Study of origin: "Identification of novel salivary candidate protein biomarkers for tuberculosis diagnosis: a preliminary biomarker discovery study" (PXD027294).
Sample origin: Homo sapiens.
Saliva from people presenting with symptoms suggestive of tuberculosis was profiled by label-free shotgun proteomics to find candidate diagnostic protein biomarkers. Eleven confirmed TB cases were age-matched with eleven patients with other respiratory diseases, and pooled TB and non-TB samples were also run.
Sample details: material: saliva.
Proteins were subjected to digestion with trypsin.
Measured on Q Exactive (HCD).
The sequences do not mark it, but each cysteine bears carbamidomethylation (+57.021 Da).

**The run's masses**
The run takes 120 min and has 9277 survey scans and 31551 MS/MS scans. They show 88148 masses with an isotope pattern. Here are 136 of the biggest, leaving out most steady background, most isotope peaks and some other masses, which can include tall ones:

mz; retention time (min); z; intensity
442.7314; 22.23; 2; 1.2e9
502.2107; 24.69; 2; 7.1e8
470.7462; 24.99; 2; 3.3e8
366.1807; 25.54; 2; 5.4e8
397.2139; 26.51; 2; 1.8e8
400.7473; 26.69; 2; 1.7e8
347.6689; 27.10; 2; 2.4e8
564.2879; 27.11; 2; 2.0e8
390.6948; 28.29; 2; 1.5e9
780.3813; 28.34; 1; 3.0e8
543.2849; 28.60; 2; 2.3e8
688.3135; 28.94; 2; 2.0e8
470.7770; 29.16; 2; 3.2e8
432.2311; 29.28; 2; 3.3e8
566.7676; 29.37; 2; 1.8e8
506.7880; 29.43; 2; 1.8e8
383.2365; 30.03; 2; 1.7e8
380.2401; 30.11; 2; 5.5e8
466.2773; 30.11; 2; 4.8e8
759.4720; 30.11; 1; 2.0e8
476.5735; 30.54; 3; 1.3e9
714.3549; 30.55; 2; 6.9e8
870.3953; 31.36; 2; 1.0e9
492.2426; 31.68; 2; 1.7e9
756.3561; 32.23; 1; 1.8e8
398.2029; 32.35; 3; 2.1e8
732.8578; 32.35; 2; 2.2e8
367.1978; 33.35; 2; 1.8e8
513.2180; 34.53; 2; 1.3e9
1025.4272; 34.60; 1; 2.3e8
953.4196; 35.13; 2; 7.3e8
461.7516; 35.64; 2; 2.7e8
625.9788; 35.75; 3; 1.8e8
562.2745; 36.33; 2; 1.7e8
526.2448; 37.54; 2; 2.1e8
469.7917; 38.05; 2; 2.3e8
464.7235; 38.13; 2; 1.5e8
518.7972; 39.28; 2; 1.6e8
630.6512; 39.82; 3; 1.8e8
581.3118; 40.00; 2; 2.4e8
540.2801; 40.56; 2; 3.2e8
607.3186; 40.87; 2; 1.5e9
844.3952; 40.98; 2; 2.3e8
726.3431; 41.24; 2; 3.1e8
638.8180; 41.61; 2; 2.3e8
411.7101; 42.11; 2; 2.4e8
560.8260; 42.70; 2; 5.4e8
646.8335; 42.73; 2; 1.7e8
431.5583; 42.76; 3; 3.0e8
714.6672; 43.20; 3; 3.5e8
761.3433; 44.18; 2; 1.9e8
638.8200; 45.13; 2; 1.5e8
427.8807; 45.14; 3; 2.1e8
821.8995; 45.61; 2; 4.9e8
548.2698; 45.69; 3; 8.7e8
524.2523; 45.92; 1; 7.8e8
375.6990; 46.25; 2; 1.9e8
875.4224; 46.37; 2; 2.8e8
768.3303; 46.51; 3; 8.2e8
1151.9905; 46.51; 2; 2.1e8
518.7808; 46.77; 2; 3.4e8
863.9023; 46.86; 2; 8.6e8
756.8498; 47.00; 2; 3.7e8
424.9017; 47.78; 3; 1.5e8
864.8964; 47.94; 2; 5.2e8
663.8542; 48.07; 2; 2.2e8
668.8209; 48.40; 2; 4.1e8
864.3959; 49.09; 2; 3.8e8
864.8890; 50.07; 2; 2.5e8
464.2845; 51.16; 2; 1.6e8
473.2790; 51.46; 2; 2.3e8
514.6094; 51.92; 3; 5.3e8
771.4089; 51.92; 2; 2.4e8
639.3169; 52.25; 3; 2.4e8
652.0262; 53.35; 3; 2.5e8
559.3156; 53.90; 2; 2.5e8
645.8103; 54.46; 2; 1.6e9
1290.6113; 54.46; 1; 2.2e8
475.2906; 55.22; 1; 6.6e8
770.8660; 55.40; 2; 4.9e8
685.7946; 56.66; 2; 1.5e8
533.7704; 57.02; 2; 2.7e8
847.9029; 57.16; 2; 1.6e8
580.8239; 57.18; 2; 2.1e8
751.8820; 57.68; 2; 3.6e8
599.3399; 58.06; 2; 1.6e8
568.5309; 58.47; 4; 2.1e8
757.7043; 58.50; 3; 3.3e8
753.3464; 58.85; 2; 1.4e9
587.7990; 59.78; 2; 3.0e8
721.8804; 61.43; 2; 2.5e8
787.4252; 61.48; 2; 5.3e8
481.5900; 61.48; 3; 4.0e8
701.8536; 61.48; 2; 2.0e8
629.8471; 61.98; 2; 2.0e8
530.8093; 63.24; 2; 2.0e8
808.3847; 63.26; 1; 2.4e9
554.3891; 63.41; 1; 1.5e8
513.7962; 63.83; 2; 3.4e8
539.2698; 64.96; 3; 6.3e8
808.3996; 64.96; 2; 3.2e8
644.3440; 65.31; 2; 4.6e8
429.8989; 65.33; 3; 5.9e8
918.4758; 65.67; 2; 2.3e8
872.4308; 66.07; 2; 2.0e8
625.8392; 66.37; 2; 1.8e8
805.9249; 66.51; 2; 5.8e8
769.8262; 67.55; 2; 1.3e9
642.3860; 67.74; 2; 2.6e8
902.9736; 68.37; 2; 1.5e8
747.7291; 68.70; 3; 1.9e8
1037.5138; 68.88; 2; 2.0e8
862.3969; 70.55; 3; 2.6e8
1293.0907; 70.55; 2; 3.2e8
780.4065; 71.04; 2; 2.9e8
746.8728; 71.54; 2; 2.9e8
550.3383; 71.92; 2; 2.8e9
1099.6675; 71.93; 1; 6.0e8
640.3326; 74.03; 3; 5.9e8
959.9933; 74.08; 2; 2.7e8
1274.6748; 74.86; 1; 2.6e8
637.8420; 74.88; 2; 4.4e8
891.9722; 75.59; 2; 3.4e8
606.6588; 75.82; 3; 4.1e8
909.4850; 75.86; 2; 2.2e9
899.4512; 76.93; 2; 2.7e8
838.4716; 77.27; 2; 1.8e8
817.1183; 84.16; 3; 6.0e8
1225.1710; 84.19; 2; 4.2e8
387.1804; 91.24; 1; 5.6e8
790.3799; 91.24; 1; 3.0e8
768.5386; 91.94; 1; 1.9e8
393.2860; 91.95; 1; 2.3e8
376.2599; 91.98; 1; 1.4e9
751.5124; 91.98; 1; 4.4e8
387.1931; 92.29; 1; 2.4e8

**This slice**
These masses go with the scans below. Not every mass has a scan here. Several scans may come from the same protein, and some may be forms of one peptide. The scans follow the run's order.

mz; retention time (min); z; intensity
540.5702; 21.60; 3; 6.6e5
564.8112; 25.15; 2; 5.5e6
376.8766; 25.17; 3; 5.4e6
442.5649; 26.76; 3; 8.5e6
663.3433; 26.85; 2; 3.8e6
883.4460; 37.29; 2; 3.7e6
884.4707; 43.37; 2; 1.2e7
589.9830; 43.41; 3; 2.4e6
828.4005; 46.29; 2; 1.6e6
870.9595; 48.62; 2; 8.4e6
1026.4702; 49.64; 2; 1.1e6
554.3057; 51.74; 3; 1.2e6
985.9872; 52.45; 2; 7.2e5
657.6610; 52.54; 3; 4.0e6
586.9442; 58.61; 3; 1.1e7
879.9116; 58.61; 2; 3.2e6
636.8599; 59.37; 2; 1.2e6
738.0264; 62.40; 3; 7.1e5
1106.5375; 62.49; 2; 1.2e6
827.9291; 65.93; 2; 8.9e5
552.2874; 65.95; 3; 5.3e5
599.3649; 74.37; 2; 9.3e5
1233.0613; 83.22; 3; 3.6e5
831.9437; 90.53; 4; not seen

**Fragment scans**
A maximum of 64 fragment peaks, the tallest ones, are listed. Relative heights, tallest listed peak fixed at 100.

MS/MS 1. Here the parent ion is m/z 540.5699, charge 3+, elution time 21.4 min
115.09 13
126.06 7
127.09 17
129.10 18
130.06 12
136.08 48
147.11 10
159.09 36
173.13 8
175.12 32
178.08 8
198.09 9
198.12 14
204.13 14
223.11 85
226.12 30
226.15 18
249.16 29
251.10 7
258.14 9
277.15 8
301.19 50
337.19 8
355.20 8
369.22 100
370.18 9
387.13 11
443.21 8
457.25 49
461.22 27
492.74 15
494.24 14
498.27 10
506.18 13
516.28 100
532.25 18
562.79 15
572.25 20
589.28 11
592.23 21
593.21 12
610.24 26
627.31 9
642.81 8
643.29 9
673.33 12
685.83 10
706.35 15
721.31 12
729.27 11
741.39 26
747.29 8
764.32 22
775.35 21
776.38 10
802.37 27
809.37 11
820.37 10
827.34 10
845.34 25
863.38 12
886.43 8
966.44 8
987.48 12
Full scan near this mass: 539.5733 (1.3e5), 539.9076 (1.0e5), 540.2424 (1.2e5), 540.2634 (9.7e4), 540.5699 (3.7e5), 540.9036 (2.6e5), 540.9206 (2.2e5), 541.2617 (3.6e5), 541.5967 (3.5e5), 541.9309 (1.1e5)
Marked peaks: 147.11 -> y1 +K; 204.13 -> y2 +G; 301.19 -> y3 +P; 461.22 -> y4 +C; 589.28 -> y5 +Q; 775.35 -> y6 +W; 226.15 -> b2 +KP; 355.20 -> b3 +E; 845.34 -> b7; 129.10 -> y1-18; 443.21 -> y4-18; 572.25 -> y5-17; 337.19 -> b3-18; 827.34 -> b7-18; 387.13 -> int(PEC); 159.09 -> imm W
Plausible peptides:
1) KPECQSDWQCPGK (confidence 99%)
Protein: Antileukoproteinase (SLPI, P03973)

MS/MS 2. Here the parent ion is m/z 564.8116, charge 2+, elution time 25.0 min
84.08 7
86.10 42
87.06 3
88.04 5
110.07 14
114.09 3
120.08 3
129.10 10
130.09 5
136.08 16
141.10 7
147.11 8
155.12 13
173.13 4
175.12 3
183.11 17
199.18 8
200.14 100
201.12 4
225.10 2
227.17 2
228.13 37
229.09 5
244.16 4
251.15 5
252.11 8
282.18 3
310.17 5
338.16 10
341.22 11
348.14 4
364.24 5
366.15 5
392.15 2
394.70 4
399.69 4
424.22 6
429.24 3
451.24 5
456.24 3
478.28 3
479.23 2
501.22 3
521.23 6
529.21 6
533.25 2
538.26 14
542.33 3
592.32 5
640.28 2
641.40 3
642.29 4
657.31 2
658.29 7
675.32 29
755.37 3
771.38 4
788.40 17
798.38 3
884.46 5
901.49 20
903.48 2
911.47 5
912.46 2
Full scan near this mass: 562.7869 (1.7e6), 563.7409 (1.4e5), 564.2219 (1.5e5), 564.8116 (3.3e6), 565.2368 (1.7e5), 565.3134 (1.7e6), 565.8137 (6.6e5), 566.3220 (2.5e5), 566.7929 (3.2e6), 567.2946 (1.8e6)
Marked peaks: 147.11 -> y1 +K; 310.17 -> y2 +Y; 424.22 -> y3 +N; 538.26 -> y4 +N; 675.32 -> y5 +H; 338.16 -> y5^2+; 788.40 -> y6 +I; 394.70 -> y6^2+; 901.49 -> y7 +L; 451.24 -> y7^2+; 228.13 -> b2 +NI; 341.22 -> b3 +L; 129.10 -> y1-18; 130.09 -> y1-17; 521.23 -> y4-17; 658.29 -> y5-17; 771.38 -> y6-17; 884.46 -> y7-17; 87.06 -> a1; 200.14 -> a2; 199.18 -> int(IL-28); 227.17 -> int(IL); 229.09 -> int(NN); 251.15 -> int(IH); 252.11 -> int(HN); 364.24 -> int(LIH); 366.15 -> int(HNN); 392.15 -> int(NNY); 478.28 -> int(LIHN); 479.23 -> int(IHNN); 529.21 -> int(HNNY); 84.08 -> imm K-17; 86.10 -> imm L/I; 110.07 -> imm H; 136.08 -> imm Y
Plausible peptides:
1) NILIHNNYK (confidence 99%)
Protein: Transmembrane protease serine 11D (TMPRSS11D, O60235)

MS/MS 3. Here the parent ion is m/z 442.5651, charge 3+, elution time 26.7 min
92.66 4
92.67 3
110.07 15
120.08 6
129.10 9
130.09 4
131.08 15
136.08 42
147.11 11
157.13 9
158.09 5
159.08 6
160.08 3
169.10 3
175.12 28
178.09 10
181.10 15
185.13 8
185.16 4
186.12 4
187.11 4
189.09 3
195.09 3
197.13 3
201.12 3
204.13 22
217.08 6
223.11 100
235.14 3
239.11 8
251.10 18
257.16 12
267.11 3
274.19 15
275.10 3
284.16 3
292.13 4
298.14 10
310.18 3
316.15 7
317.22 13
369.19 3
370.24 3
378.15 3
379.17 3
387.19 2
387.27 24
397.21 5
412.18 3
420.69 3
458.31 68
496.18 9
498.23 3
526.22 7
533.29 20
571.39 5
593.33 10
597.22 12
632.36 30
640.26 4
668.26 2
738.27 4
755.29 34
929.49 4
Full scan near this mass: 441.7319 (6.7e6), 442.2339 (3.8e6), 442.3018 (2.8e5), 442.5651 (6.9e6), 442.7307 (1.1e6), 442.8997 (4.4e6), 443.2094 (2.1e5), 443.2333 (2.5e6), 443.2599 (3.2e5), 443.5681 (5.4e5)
Marked peaks: 175.12 -> y1 +R; 274.19 -> y2 +V; 387.27 -> y3 +L; 458.31 -> y4 +A; 571.39 -> y5 +I; 929.49 -> y8 +END; 159.08 -> b2 +SA; 526.22 -> b5 +THE; 640.26 -> b6 +N; 755.29 -> b7 +D; 378.15 -> b7^2+; 158.09 -> y1-17; 257.16 -> y2-17; 370.24 -> y3-17; 379.17 -> b4-18; 738.27 -> b7-17; 131.08 -> a2; 498.23 -> a5; 496.18 -> int(HEND); 110.07 -> imm H
Plausible peptides:
1) SATHENDIALVR (confidence 99%)
Protein: Transmembrane protease serine 11D (TMPRSS11D, O60235)

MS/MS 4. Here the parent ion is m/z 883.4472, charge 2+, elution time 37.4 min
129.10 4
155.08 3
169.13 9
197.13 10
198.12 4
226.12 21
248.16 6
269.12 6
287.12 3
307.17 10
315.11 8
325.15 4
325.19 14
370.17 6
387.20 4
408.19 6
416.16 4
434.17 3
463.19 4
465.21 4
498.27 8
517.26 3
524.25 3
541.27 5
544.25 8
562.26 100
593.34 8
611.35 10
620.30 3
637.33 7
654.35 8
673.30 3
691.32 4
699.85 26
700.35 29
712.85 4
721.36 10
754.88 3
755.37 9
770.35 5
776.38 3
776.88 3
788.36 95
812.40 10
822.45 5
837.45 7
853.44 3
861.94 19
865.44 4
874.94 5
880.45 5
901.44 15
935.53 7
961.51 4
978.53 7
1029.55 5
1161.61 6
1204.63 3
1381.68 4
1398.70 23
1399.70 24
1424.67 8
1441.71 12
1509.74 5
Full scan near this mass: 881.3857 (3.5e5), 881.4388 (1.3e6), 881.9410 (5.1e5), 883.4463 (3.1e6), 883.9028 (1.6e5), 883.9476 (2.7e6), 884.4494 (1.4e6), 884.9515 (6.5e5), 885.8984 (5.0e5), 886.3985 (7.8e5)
Marked peaks: 248.16 -> y2 +TK; 408.19 -> y3 +C; 465.21 -> y4 +G; 562.26 -> y5 +P; 788.36 -> y7 +PE; 901.44 -> y8 +I; 1029.55 -> y9 +K; 1398.70 -> y13; 699.85 -> y13^2+; 812.40 -> y15^2+ +PQ; 865.44 -> b8; 978.53 -> b9 +I; 1204.63 -> b11 +PE; 129.10 -> y1-18; 544.25 -> y5-18; 673.30 -> y6-18; 770.35 -> y7-18; 1381.68 -> y13-17; 1509.74 -> y14-17; 754.88 -> y14-18^2+; 755.37 -> y14-17^2+; 961.51 -> b9-17; 874.94 -> parent-17^2+; 155.08 -> int(PG); 198.12 -> int(PQ-28); 226.12 -> int(PQ); 269.12 -> int(PGN); 315.11 -> int(PGC); 370.17 -> int(PGNT); 416.16 -> int(PGCT); 498.27 -> int(PGNTK); 611.35 -> int(PGNTKI); 700.35 -> y13^2+ M+1; 1399.70 -> y13 M+1
Plausible peptides:
1) [Carbamyl]-VPQPGNTKIPEPGCTK (confidence 35%)
2) VPQPGNTK[Carbamyl]IPEPGCTK (confidence 20%)
Protein: Small proline-rich protein 3 (SPRR3, Q9UBC9), if the peptide is right

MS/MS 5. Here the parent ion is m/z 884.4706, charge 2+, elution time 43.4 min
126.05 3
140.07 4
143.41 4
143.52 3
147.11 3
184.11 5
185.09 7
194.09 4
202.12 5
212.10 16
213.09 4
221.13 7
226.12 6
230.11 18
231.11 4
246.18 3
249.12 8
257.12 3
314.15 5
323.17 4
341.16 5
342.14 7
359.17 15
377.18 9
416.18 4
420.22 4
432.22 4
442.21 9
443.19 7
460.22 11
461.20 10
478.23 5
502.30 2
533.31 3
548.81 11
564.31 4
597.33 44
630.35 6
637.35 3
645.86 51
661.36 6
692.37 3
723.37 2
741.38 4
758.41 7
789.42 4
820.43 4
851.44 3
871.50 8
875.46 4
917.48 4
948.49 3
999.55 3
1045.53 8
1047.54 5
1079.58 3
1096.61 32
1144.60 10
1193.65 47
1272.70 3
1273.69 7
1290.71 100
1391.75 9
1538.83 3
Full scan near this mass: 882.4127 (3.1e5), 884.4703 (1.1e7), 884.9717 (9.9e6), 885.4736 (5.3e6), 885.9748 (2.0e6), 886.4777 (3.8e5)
Marked peaks: 147.11 -> y1 +K; 246.18 -> y2 +V; 502.30 -> y4 +QQ; 630.35 -> y5 +Q; 758.41 -> y6 +Q; 871.50 -> y7 +L; 999.55 -> y8 +Q; 1096.61 -> y9 +P; 548.81 -> y9^2+; 1193.65 -> y10 +P; 597.33 -> y10^2+; 1290.71 -> y11 +P; 645.86 -> y11^2+; 1391.75 -> y12 +T; 1538.83 -> y13 +F; 820.43 -> y14^2+ +T; 230.11 -> b2 +QT; 377.18 -> b3 +F; 478.23 -> b4 +T; 741.38 -> y6-17; 1079.58 -> y9-17; 1273.69 -> y11-17; 637.35 -> y11-17^2+; 212.10 -> b2-18; 213.09 -> b2-17; 359.17 -> b3-18; 460.22 -> b4-18; 461.20 -> b4-17; 202.12 -> a2; 875.46 -> parent-18^2+; 221.13 -> int(TF-28); 226.12 -> int(PQ); 231.11 -> int(TF-18); 249.12 -> int(TF); 257.12 -> int(QQ); 323.17 -> int(PPQ); 420.22 -> int(PPPQ); 533.31 -> int(PPPQL); 564.31 -> int(PPQLQ); 661.36 -> int(PPPQLQ); 692.37 -> int(PPQLQQ); 723.37 -> int(PQLQQQ)
Plausible peptides:
1) QTFTPPPQLQQQQVK (confidence 99%)
Protein: Small proline-rich protein 3 (SPRR3, Q9UBC9)

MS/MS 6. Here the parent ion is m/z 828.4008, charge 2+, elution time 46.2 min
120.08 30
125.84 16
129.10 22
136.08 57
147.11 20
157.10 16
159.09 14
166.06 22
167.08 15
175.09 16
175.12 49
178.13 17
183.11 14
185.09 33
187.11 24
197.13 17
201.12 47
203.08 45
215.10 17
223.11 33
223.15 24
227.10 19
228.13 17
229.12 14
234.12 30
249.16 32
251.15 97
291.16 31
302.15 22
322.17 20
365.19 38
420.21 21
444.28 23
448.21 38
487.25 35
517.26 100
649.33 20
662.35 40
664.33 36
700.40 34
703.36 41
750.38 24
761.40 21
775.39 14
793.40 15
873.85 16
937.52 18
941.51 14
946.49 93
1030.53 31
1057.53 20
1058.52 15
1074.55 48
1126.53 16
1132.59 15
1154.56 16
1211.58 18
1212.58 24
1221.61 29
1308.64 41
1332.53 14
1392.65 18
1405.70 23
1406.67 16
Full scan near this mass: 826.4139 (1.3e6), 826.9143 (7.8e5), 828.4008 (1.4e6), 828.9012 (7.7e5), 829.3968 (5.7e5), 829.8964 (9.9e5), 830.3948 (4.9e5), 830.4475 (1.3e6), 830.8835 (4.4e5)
Marked peaks: 147.11 -> y1 +K; 662.35 -> y6; 761.40 -> y7 +V; 946.49 -> y9 +GQ; 1074.55 -> y10 +Q; 1221.61 -> y11 +F; 1308.64 -> y12 +S; 1405.70 -> y13 +P; 703.36 -> y13^2+; 129.10 -> y1-18; 1057.53 -> y10-17; 223.11 -> a2; 120.08 -> imm F; 136.08 -> imm Y
Plausible peptides:
1) YSPSFQGQVTIS[Formyl]ADK (confidence 60%)
2) YSPSFQGQVT[Formyl]ISADK (confidence 25%)
Protein: Immunoglobulin heavy variable 5-51 (IGHV5-51, A0A0C4DH38)

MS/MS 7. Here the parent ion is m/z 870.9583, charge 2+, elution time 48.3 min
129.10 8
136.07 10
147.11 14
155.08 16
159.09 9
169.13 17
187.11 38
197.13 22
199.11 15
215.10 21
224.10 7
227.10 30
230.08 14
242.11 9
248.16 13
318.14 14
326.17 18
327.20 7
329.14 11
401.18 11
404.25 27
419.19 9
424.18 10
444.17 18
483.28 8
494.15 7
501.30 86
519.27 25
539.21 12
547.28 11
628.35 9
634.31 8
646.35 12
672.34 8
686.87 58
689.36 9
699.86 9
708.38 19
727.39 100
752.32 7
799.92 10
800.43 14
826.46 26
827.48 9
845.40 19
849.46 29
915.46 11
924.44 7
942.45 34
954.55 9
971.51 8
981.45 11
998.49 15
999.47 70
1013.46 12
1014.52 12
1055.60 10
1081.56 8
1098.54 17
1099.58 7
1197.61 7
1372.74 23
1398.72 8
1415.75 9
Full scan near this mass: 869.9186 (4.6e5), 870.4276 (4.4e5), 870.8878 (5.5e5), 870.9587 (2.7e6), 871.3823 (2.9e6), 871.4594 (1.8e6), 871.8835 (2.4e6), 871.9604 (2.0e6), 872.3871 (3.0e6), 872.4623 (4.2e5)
Marked peaks: none
Plausible peptides: no reliable match

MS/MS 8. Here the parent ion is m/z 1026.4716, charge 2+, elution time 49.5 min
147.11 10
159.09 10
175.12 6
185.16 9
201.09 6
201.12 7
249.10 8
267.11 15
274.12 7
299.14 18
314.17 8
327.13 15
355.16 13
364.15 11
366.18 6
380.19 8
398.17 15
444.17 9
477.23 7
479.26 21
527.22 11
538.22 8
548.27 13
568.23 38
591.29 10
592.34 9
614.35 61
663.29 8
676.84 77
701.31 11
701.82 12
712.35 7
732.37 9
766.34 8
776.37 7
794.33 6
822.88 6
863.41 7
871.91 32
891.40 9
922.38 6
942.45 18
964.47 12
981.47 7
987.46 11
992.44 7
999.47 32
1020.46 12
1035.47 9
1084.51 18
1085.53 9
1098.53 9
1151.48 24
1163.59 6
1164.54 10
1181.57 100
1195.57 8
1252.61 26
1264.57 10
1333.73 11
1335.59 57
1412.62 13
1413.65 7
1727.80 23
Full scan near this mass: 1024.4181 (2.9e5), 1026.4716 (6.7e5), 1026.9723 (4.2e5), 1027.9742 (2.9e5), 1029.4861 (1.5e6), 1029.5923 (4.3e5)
Marked peaks: 147.11 -> y1 +K; 614.35 -> y5; 987.46 -> y9; 1084.51 -> y10 +P; 1181.57 -> y11 +P; 591.29 -> y11^2+; 1252.61 -> y12 +A; 1412.62 -> y13 +C; 863.41 -> y16^2+ +AEL; 327.13 -> b2 +YY; 398.17 -> b3 +A; 527.22 -> b4 +E; 712.35 -> y6-17; 1164.54 -> y11-17; 299.14 -> a2; 314.17 -> int(AEL); 355.16 -> int(PEQ); 364.15 -> int(YAE); 366.18 -> int(PPGN); 477.23 -> int(YAEL); 568.23 -> int(PPGNSD)
Plausible peptides:
1) YYAELCAPPGNSDPEQLK (confidence 99%)
Protein: Phosphopentomutase (PGM2, Q96G03)

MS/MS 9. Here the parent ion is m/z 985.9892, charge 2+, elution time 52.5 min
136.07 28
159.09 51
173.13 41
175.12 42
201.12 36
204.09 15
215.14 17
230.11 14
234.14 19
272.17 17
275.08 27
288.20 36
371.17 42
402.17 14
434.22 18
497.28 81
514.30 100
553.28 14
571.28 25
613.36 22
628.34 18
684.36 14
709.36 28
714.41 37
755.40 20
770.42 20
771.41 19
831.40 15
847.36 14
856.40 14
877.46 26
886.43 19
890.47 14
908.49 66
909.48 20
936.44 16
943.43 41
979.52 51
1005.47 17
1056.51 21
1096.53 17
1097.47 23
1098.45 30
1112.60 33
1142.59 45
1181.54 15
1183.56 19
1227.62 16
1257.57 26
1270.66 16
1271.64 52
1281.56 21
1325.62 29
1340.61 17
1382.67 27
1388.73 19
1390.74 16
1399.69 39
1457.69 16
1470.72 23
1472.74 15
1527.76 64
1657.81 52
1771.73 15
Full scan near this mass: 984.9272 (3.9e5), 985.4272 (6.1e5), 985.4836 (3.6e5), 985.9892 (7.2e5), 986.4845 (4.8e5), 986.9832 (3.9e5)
Marked peaks: 175.12 -> y1 +R; 288.20 -> y2 +L; 514.30 -> y4 +PE; 613.36 -> y5 +V; 714.41 -> y6 +T; 908.49 -> y8 +GH; 979.52 -> y9 +A; 1142.59 -> y10 +Y; 1271.64 -> y11 +E; 1399.69 -> y12 +Q; 1470.72 -> y13 +A; 1527.76 -> y14 +G; 936.44 -> y17^2+ +TGW; 201.12 -> b2 +VT; 1257.57 -> b12; 1457.69 -> b14 +TV; 497.28 -> y4-17; 890.47 -> y8-18; 1382.67 -> y12-17; 1340.61 -> b13-18; 173.13 -> a2; 136.07 -> imm Y; 159.09 -> imm W
Plausible peptides:
1) VTGWGAQEYAGHTVPELR (confidence 99%)
Protein: Transmembrane protease serine 11D (TMPRSS11D, O60235)

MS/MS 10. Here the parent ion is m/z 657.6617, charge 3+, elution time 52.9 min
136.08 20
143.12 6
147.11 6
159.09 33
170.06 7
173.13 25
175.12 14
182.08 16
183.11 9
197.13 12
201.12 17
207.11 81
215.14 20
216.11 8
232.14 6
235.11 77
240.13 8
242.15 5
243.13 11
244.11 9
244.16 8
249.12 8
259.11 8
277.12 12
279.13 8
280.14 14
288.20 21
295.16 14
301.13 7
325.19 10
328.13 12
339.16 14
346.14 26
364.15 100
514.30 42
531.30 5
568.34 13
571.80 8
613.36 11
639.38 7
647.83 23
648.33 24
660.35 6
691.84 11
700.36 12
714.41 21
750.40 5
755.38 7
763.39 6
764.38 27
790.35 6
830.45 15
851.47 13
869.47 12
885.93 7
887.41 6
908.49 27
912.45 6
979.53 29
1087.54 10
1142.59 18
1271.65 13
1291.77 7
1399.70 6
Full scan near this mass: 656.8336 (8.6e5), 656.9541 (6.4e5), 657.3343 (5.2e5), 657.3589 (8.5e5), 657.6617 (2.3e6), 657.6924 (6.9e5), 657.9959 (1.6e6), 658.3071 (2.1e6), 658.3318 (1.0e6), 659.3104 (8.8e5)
Same neutral mass as scan 9, at another charge and at about the same time. The peaks in common include that scan's y2, y4, y5, y6, y8, y9, y10 and y12.
Marked peaks: 175.12 -> y1 +R; 288.20 -> y2 +L; 514.30 -> y4 +PE; 613.36 -> y5 +V; 714.41 -> y6 +T; 851.47 -> y7 +H; 908.49 -> y8 +G; 979.53 -> y9 +A; 1142.59 -> y10 +Y; 571.80 -> y10^2+; 1399.70 -> y12 +QE; 764.38 -> y14^2+ +GA; 885.93 -> y16^2+ +GW; 201.12 -> b2 +VT; 691.84 -> y12-17^2+; 183.11 -> b2-18; 240.13 -> b3-18; 173.13 -> a2; 301.13 -> int(GWG); 346.14 -> int(EYA-18); 364.15 -> int(EYA); 136.08 -> imm Y; 159.09 -> imm W
Plausible peptides:
1) VTGWGAQEYAGHTVPELR (confidence 99%)
Protein: Transmembrane protease serine 11D (TMPRSS11D, O60235)

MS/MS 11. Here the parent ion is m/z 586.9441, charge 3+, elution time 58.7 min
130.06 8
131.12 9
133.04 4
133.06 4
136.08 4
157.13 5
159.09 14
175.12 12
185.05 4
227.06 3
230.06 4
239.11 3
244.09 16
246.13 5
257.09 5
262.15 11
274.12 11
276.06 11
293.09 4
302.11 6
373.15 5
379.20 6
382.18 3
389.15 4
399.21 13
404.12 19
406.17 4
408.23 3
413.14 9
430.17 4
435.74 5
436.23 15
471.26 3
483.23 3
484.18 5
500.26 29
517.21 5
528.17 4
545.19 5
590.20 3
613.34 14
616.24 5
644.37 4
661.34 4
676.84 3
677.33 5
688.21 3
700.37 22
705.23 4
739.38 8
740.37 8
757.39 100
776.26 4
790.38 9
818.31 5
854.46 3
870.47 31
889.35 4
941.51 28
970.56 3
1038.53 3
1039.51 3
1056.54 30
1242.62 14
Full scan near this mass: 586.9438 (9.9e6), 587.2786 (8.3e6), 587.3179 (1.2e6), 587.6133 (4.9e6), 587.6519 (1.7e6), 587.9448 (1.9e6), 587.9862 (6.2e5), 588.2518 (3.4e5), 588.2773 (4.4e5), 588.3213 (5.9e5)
Marked peaks: 175.12 -> y1 +R; 262.15 -> y2 +S; 399.21 -> y3 +H; 500.26 -> y4 +T; 613.34 -> y5 +L; 700.37 -> y6 +S; 757.39 -> y7 +G; 379.20 -> y7^2+; 870.47 -> y8 +L; 435.74 -> y8^2+; 941.51 -> y9 +A; 471.26 -> y9^2+; 1056.54 -> y10 +D; 1242.62 -> y11 +W; 274.12 -> b2 +IC; 389.15 -> b3 +D; 517.21 -> b4 +Q; 818.31 -> b6 +WD; 889.35 -> b7 +A; 382.18 -> y3-17; 483.23 -> y4-17; 739.38 -> y7-18; 740.37 -> y7-17; 1038.53 -> y10-18; 1039.51 -> y10-17; 676.84 -> y12-18^2+; 677.33 -> y12-17^2+; 246.13 -> a2; 239.11 -> int(TH); 244.09 -> int(DQ); 276.06 -> int(CD); 302.11 -> int(WD); 373.15 -> int(WDA); 404.12 -> int(CDQ); 430.17 -> int(DQW); 545.19 -> int(DQWD); 590.20 -> int(CDQW); 133.04 -> imm C(cam); 159.09 -> imm W
Plausible peptides:
1) ICDQWDALGSLTHSR (confidence 99%)
Protein: Alpha-actinin-4 (ACTN4, O43707)

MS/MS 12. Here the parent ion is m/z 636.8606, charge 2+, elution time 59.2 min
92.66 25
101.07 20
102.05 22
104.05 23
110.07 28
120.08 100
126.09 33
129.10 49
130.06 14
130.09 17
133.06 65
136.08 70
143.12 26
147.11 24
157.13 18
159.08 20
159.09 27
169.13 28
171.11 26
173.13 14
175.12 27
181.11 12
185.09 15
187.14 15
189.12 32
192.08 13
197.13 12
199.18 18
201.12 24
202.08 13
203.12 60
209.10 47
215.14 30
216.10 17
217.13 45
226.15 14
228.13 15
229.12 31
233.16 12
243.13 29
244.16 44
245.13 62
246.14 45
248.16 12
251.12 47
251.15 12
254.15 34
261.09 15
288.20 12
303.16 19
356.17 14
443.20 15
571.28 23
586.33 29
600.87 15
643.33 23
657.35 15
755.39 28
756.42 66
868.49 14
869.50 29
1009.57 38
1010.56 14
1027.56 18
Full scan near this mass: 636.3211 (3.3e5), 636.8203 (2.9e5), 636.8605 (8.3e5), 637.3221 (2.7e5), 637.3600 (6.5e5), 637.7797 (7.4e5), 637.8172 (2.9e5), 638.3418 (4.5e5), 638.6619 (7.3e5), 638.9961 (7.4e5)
Marked peaks: 133.06 -> y1 +N; 246.14 -> y2 +L; 643.33 -> b6; 756.42 -> b7 +L; 869.50 -> b8 +I; 1027.56 -> b10 +GT; 228.13 -> y2-18; 229.12 -> y2-17; 1009.57 -> b10-18; 1010.56 -> b10-17; 101.07 -> imm Q; 102.05 -> imm E
Plausible peptides:
1) KQSLGELIGTLN (confidence 85%)
Protein: Triosephosphate isomerase (TPI1, P60174)

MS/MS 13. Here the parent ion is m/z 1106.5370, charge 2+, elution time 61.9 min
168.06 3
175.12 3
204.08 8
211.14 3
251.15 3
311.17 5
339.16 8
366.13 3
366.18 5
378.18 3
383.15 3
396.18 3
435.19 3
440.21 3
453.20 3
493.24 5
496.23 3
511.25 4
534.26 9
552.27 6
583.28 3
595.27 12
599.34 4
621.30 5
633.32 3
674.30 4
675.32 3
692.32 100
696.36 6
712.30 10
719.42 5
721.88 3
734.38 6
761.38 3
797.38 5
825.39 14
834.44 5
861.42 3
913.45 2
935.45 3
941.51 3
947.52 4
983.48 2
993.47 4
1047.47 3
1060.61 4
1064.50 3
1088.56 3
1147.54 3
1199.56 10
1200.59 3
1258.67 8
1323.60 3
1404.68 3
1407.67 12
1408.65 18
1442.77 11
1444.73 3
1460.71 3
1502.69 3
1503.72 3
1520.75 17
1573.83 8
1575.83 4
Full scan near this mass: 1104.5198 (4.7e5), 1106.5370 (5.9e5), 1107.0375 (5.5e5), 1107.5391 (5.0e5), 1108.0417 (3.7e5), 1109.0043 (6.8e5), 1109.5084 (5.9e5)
Marked peaks: 595.27 -> y6; 692.32 -> y7 +P; 366.18 -> b3 +DIH; 453.20 -> b4 +S; 552.27 -> b5 +V; 712.30 -> b6 +C; 825.39 -> b7 +L; 993.47 -> b9 +PA; 1064.50 -> b10 +A; 583.28 -> b11^2+ +T; 1407.67 -> b13 +QN; 1520.75 -> b14 +I; 674.30 -> y7-18; 983.48 -> y19-18^2+; 435.19 -> b4-18; 534.26 -> b5-18; 1147.54 -> b11-18; 1503.72 -> b14-17; 211.14 -> int(LP); 251.15 -> int(IH); 339.16 -> int(PPGS); 440.21 -> int(PPGST); 511.25 -> int(PPGSTA)
Plausible peptides:
1) DIHSVCLPAATQNIPPGSTAY (confidence 99%)
Protein: Transmembrane protease serine 11D (TMPRSS11D, O60235)

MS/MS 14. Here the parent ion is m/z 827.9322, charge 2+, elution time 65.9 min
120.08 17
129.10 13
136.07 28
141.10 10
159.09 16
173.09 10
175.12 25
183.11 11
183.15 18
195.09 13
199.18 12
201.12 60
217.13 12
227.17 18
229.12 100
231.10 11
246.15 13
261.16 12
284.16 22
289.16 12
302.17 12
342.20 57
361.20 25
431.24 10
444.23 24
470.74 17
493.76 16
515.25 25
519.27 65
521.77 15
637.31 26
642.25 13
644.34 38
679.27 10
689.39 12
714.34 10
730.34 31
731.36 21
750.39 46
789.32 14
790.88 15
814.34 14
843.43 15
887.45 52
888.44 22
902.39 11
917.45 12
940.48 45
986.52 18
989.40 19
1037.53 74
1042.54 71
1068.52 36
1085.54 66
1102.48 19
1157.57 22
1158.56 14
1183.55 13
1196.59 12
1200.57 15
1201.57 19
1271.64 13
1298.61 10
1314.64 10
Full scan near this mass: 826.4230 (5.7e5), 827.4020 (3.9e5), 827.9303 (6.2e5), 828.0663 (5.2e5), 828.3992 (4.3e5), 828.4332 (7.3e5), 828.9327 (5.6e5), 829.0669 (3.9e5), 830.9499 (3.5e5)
Marked peaks: 175.12 -> y1 +R; 431.24 -> y3 +QQ; 917.45 -> y6 +WEK[Carbamyl]; 1085.54 -> y8 +PA; 1200.57 -> y9 +D; 229.12 -> b2 +DL; 342.20 -> b3 +L; 714.34 -> y5-17; 1068.52 -> y8-17; 1183.55 -> y9-17; 201.12 -> a2; 159.09 -> imm W; 1201.57 -> y9 M+1
Plausible peptides:
1) DLLLDPAWEK[Carbamyl]QQR (confidence 90%)
Protein: Alpha-actinin-4 (ACTN4, O43707) (or a close relative)

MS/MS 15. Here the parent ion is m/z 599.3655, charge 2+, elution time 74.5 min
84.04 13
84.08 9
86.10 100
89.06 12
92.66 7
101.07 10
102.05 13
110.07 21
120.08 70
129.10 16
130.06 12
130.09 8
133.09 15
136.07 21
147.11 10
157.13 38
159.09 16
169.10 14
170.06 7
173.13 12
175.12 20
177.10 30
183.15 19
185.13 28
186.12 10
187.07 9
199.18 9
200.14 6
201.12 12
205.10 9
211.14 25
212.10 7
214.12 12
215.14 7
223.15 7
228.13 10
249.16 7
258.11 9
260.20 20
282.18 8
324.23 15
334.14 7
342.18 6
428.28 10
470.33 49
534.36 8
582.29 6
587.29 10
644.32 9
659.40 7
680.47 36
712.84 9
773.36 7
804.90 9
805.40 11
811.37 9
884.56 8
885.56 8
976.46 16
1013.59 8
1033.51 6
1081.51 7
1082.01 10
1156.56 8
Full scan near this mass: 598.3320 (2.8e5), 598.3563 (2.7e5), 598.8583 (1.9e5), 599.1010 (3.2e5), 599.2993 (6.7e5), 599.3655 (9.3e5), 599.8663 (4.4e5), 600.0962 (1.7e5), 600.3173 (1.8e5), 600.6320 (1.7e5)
Marked peaks: 147.11 -> y1 +K; 260.20 -> y2 +L; 470.33 -> y4 +PL; 680.47 -> y6 +PL; 884.56 -> y8 +GF; 1013.59 -> y9 +E; 185.13 -> b2 +LA; 129.10 -> y1-18; 130.09 -> y1-17; 157.13 -> a2; 258.11 -> int(AEG); 324.23 -> int(LPL); 334.14 -> int(EGF); 534.36 -> int(PLPLL); 84.04 -> imm E-18; 84.08 -> imm K-17; 86.10 -> imm L/I; 102.05 -> imm E; 120.08 -> imm F; 885.56 -> y8 M+1
Plausible peptides:
1) LAEGFPLPLLK (confidence 99%)
Protein: Lipopolysaccharide-binding protein (LBP, P18428)

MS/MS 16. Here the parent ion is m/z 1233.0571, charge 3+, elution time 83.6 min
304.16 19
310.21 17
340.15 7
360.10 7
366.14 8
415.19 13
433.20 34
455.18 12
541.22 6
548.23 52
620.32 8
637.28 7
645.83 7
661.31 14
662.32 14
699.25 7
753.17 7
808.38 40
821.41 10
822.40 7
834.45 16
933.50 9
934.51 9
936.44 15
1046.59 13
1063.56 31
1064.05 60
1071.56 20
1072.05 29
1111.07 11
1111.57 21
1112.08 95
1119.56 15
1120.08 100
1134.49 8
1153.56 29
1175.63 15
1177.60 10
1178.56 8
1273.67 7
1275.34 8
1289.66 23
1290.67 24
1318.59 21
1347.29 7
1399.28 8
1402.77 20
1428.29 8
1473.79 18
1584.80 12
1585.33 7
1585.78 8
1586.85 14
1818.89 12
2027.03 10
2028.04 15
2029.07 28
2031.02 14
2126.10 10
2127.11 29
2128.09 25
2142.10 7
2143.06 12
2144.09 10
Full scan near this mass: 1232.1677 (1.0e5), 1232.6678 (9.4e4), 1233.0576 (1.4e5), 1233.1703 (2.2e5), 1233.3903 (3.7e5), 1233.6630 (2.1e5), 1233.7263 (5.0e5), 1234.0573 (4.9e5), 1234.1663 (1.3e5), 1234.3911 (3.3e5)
Marked peaks: none
Plausible peptides: unidentified

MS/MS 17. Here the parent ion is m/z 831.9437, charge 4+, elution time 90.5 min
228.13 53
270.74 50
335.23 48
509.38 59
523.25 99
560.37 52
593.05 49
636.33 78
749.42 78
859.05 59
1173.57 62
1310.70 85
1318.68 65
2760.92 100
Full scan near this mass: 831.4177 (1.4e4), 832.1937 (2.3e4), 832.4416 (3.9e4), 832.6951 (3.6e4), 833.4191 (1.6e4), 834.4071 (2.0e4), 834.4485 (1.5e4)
Marked peaks: 523.25 -> y4; 636.33 -> y5 +I; 749.42 -> y6 +L
Plausible peptides:
1) SIVDYKPNLDLLEQQHQLIQEALIFDNK (confidence 60%)
Protein: Alpha-actinin-4 (ACTN4, O43707), if the peptide is right

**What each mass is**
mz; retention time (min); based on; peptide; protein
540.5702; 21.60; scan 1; KPECQSDWQCPGK; SLPI
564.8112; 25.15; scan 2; NILIHNNYK; TMPRSS11D
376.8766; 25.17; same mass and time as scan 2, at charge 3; NILIHNNYK; TMPRSS11D
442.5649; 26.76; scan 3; SATHENDIALVR; TMPRSS11D
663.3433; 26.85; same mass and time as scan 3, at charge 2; SATHENDIALVR; TMPRSS11D
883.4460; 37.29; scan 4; [Carbamyl]-VPQPGNTKIPEPGCTK (only a guess); SPRR3, if the peptide is right
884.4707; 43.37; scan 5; QTFTPPPQLQQQQVK; SPRR3
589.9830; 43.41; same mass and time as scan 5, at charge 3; QTFTPPPQLQQQQVK; SPRR3
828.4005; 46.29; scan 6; YSPSFQGQVTIS[Formyl]ADK (site uncertain); IGHV5-51
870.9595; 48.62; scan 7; unknown; -
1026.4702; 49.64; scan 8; YYAELCAPPGNSDPEQLK; PGM2
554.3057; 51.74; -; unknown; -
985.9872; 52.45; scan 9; VTGWGAQEYAGHTVPELR; TMPRSS11D
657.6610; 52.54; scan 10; VTGWGAQEYAGHTVPELR; TMPRSS11D
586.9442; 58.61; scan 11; ICDQWDALGSLTHSR; ACTN4
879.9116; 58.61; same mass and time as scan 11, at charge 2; ICDQWDALGSLTHSR; ACTN4
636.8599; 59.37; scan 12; KQSLGELIGTLN; TPI1
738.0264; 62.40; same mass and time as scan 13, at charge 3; DIHSVCLPAATQNIPPGSTAY; TMPRSS11D
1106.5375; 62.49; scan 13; DIHSVCLPAATQNIPPGSTAY; TMPRSS11D
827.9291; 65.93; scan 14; DLLLDPAWEK[Carbamyl]QQR; ACTN4 (or a close relative)
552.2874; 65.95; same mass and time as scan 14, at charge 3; DLLLDPAWEK[Carbamyl]QQR; ACTN4 (or a close relative)
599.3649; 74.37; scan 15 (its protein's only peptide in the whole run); LAEGFPLPLLK; LBP (rests on one peptide)
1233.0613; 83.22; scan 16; unknown; -
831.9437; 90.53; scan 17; SIVDYKPNLDLLEQQHQLIQEALIFDNK (uncertain); ACTN4, if the peptide is right

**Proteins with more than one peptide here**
- Scans 2, 3, 9, 10 and 13: 4 peptides of Transmembrane protease serine 11D (TMPRSS11D, O60235). These scans cover residues 257-277 and 287-325 of its 418 residues.
- Scans 11 and 14: 2 peptides of Alpha-actinin-4 (ACTN4, O43707). These scans cover residues 41-53 and 498-512 of its 911 residues. 1 of the peptides could also come from a close relative. Scan 17 may belong here too.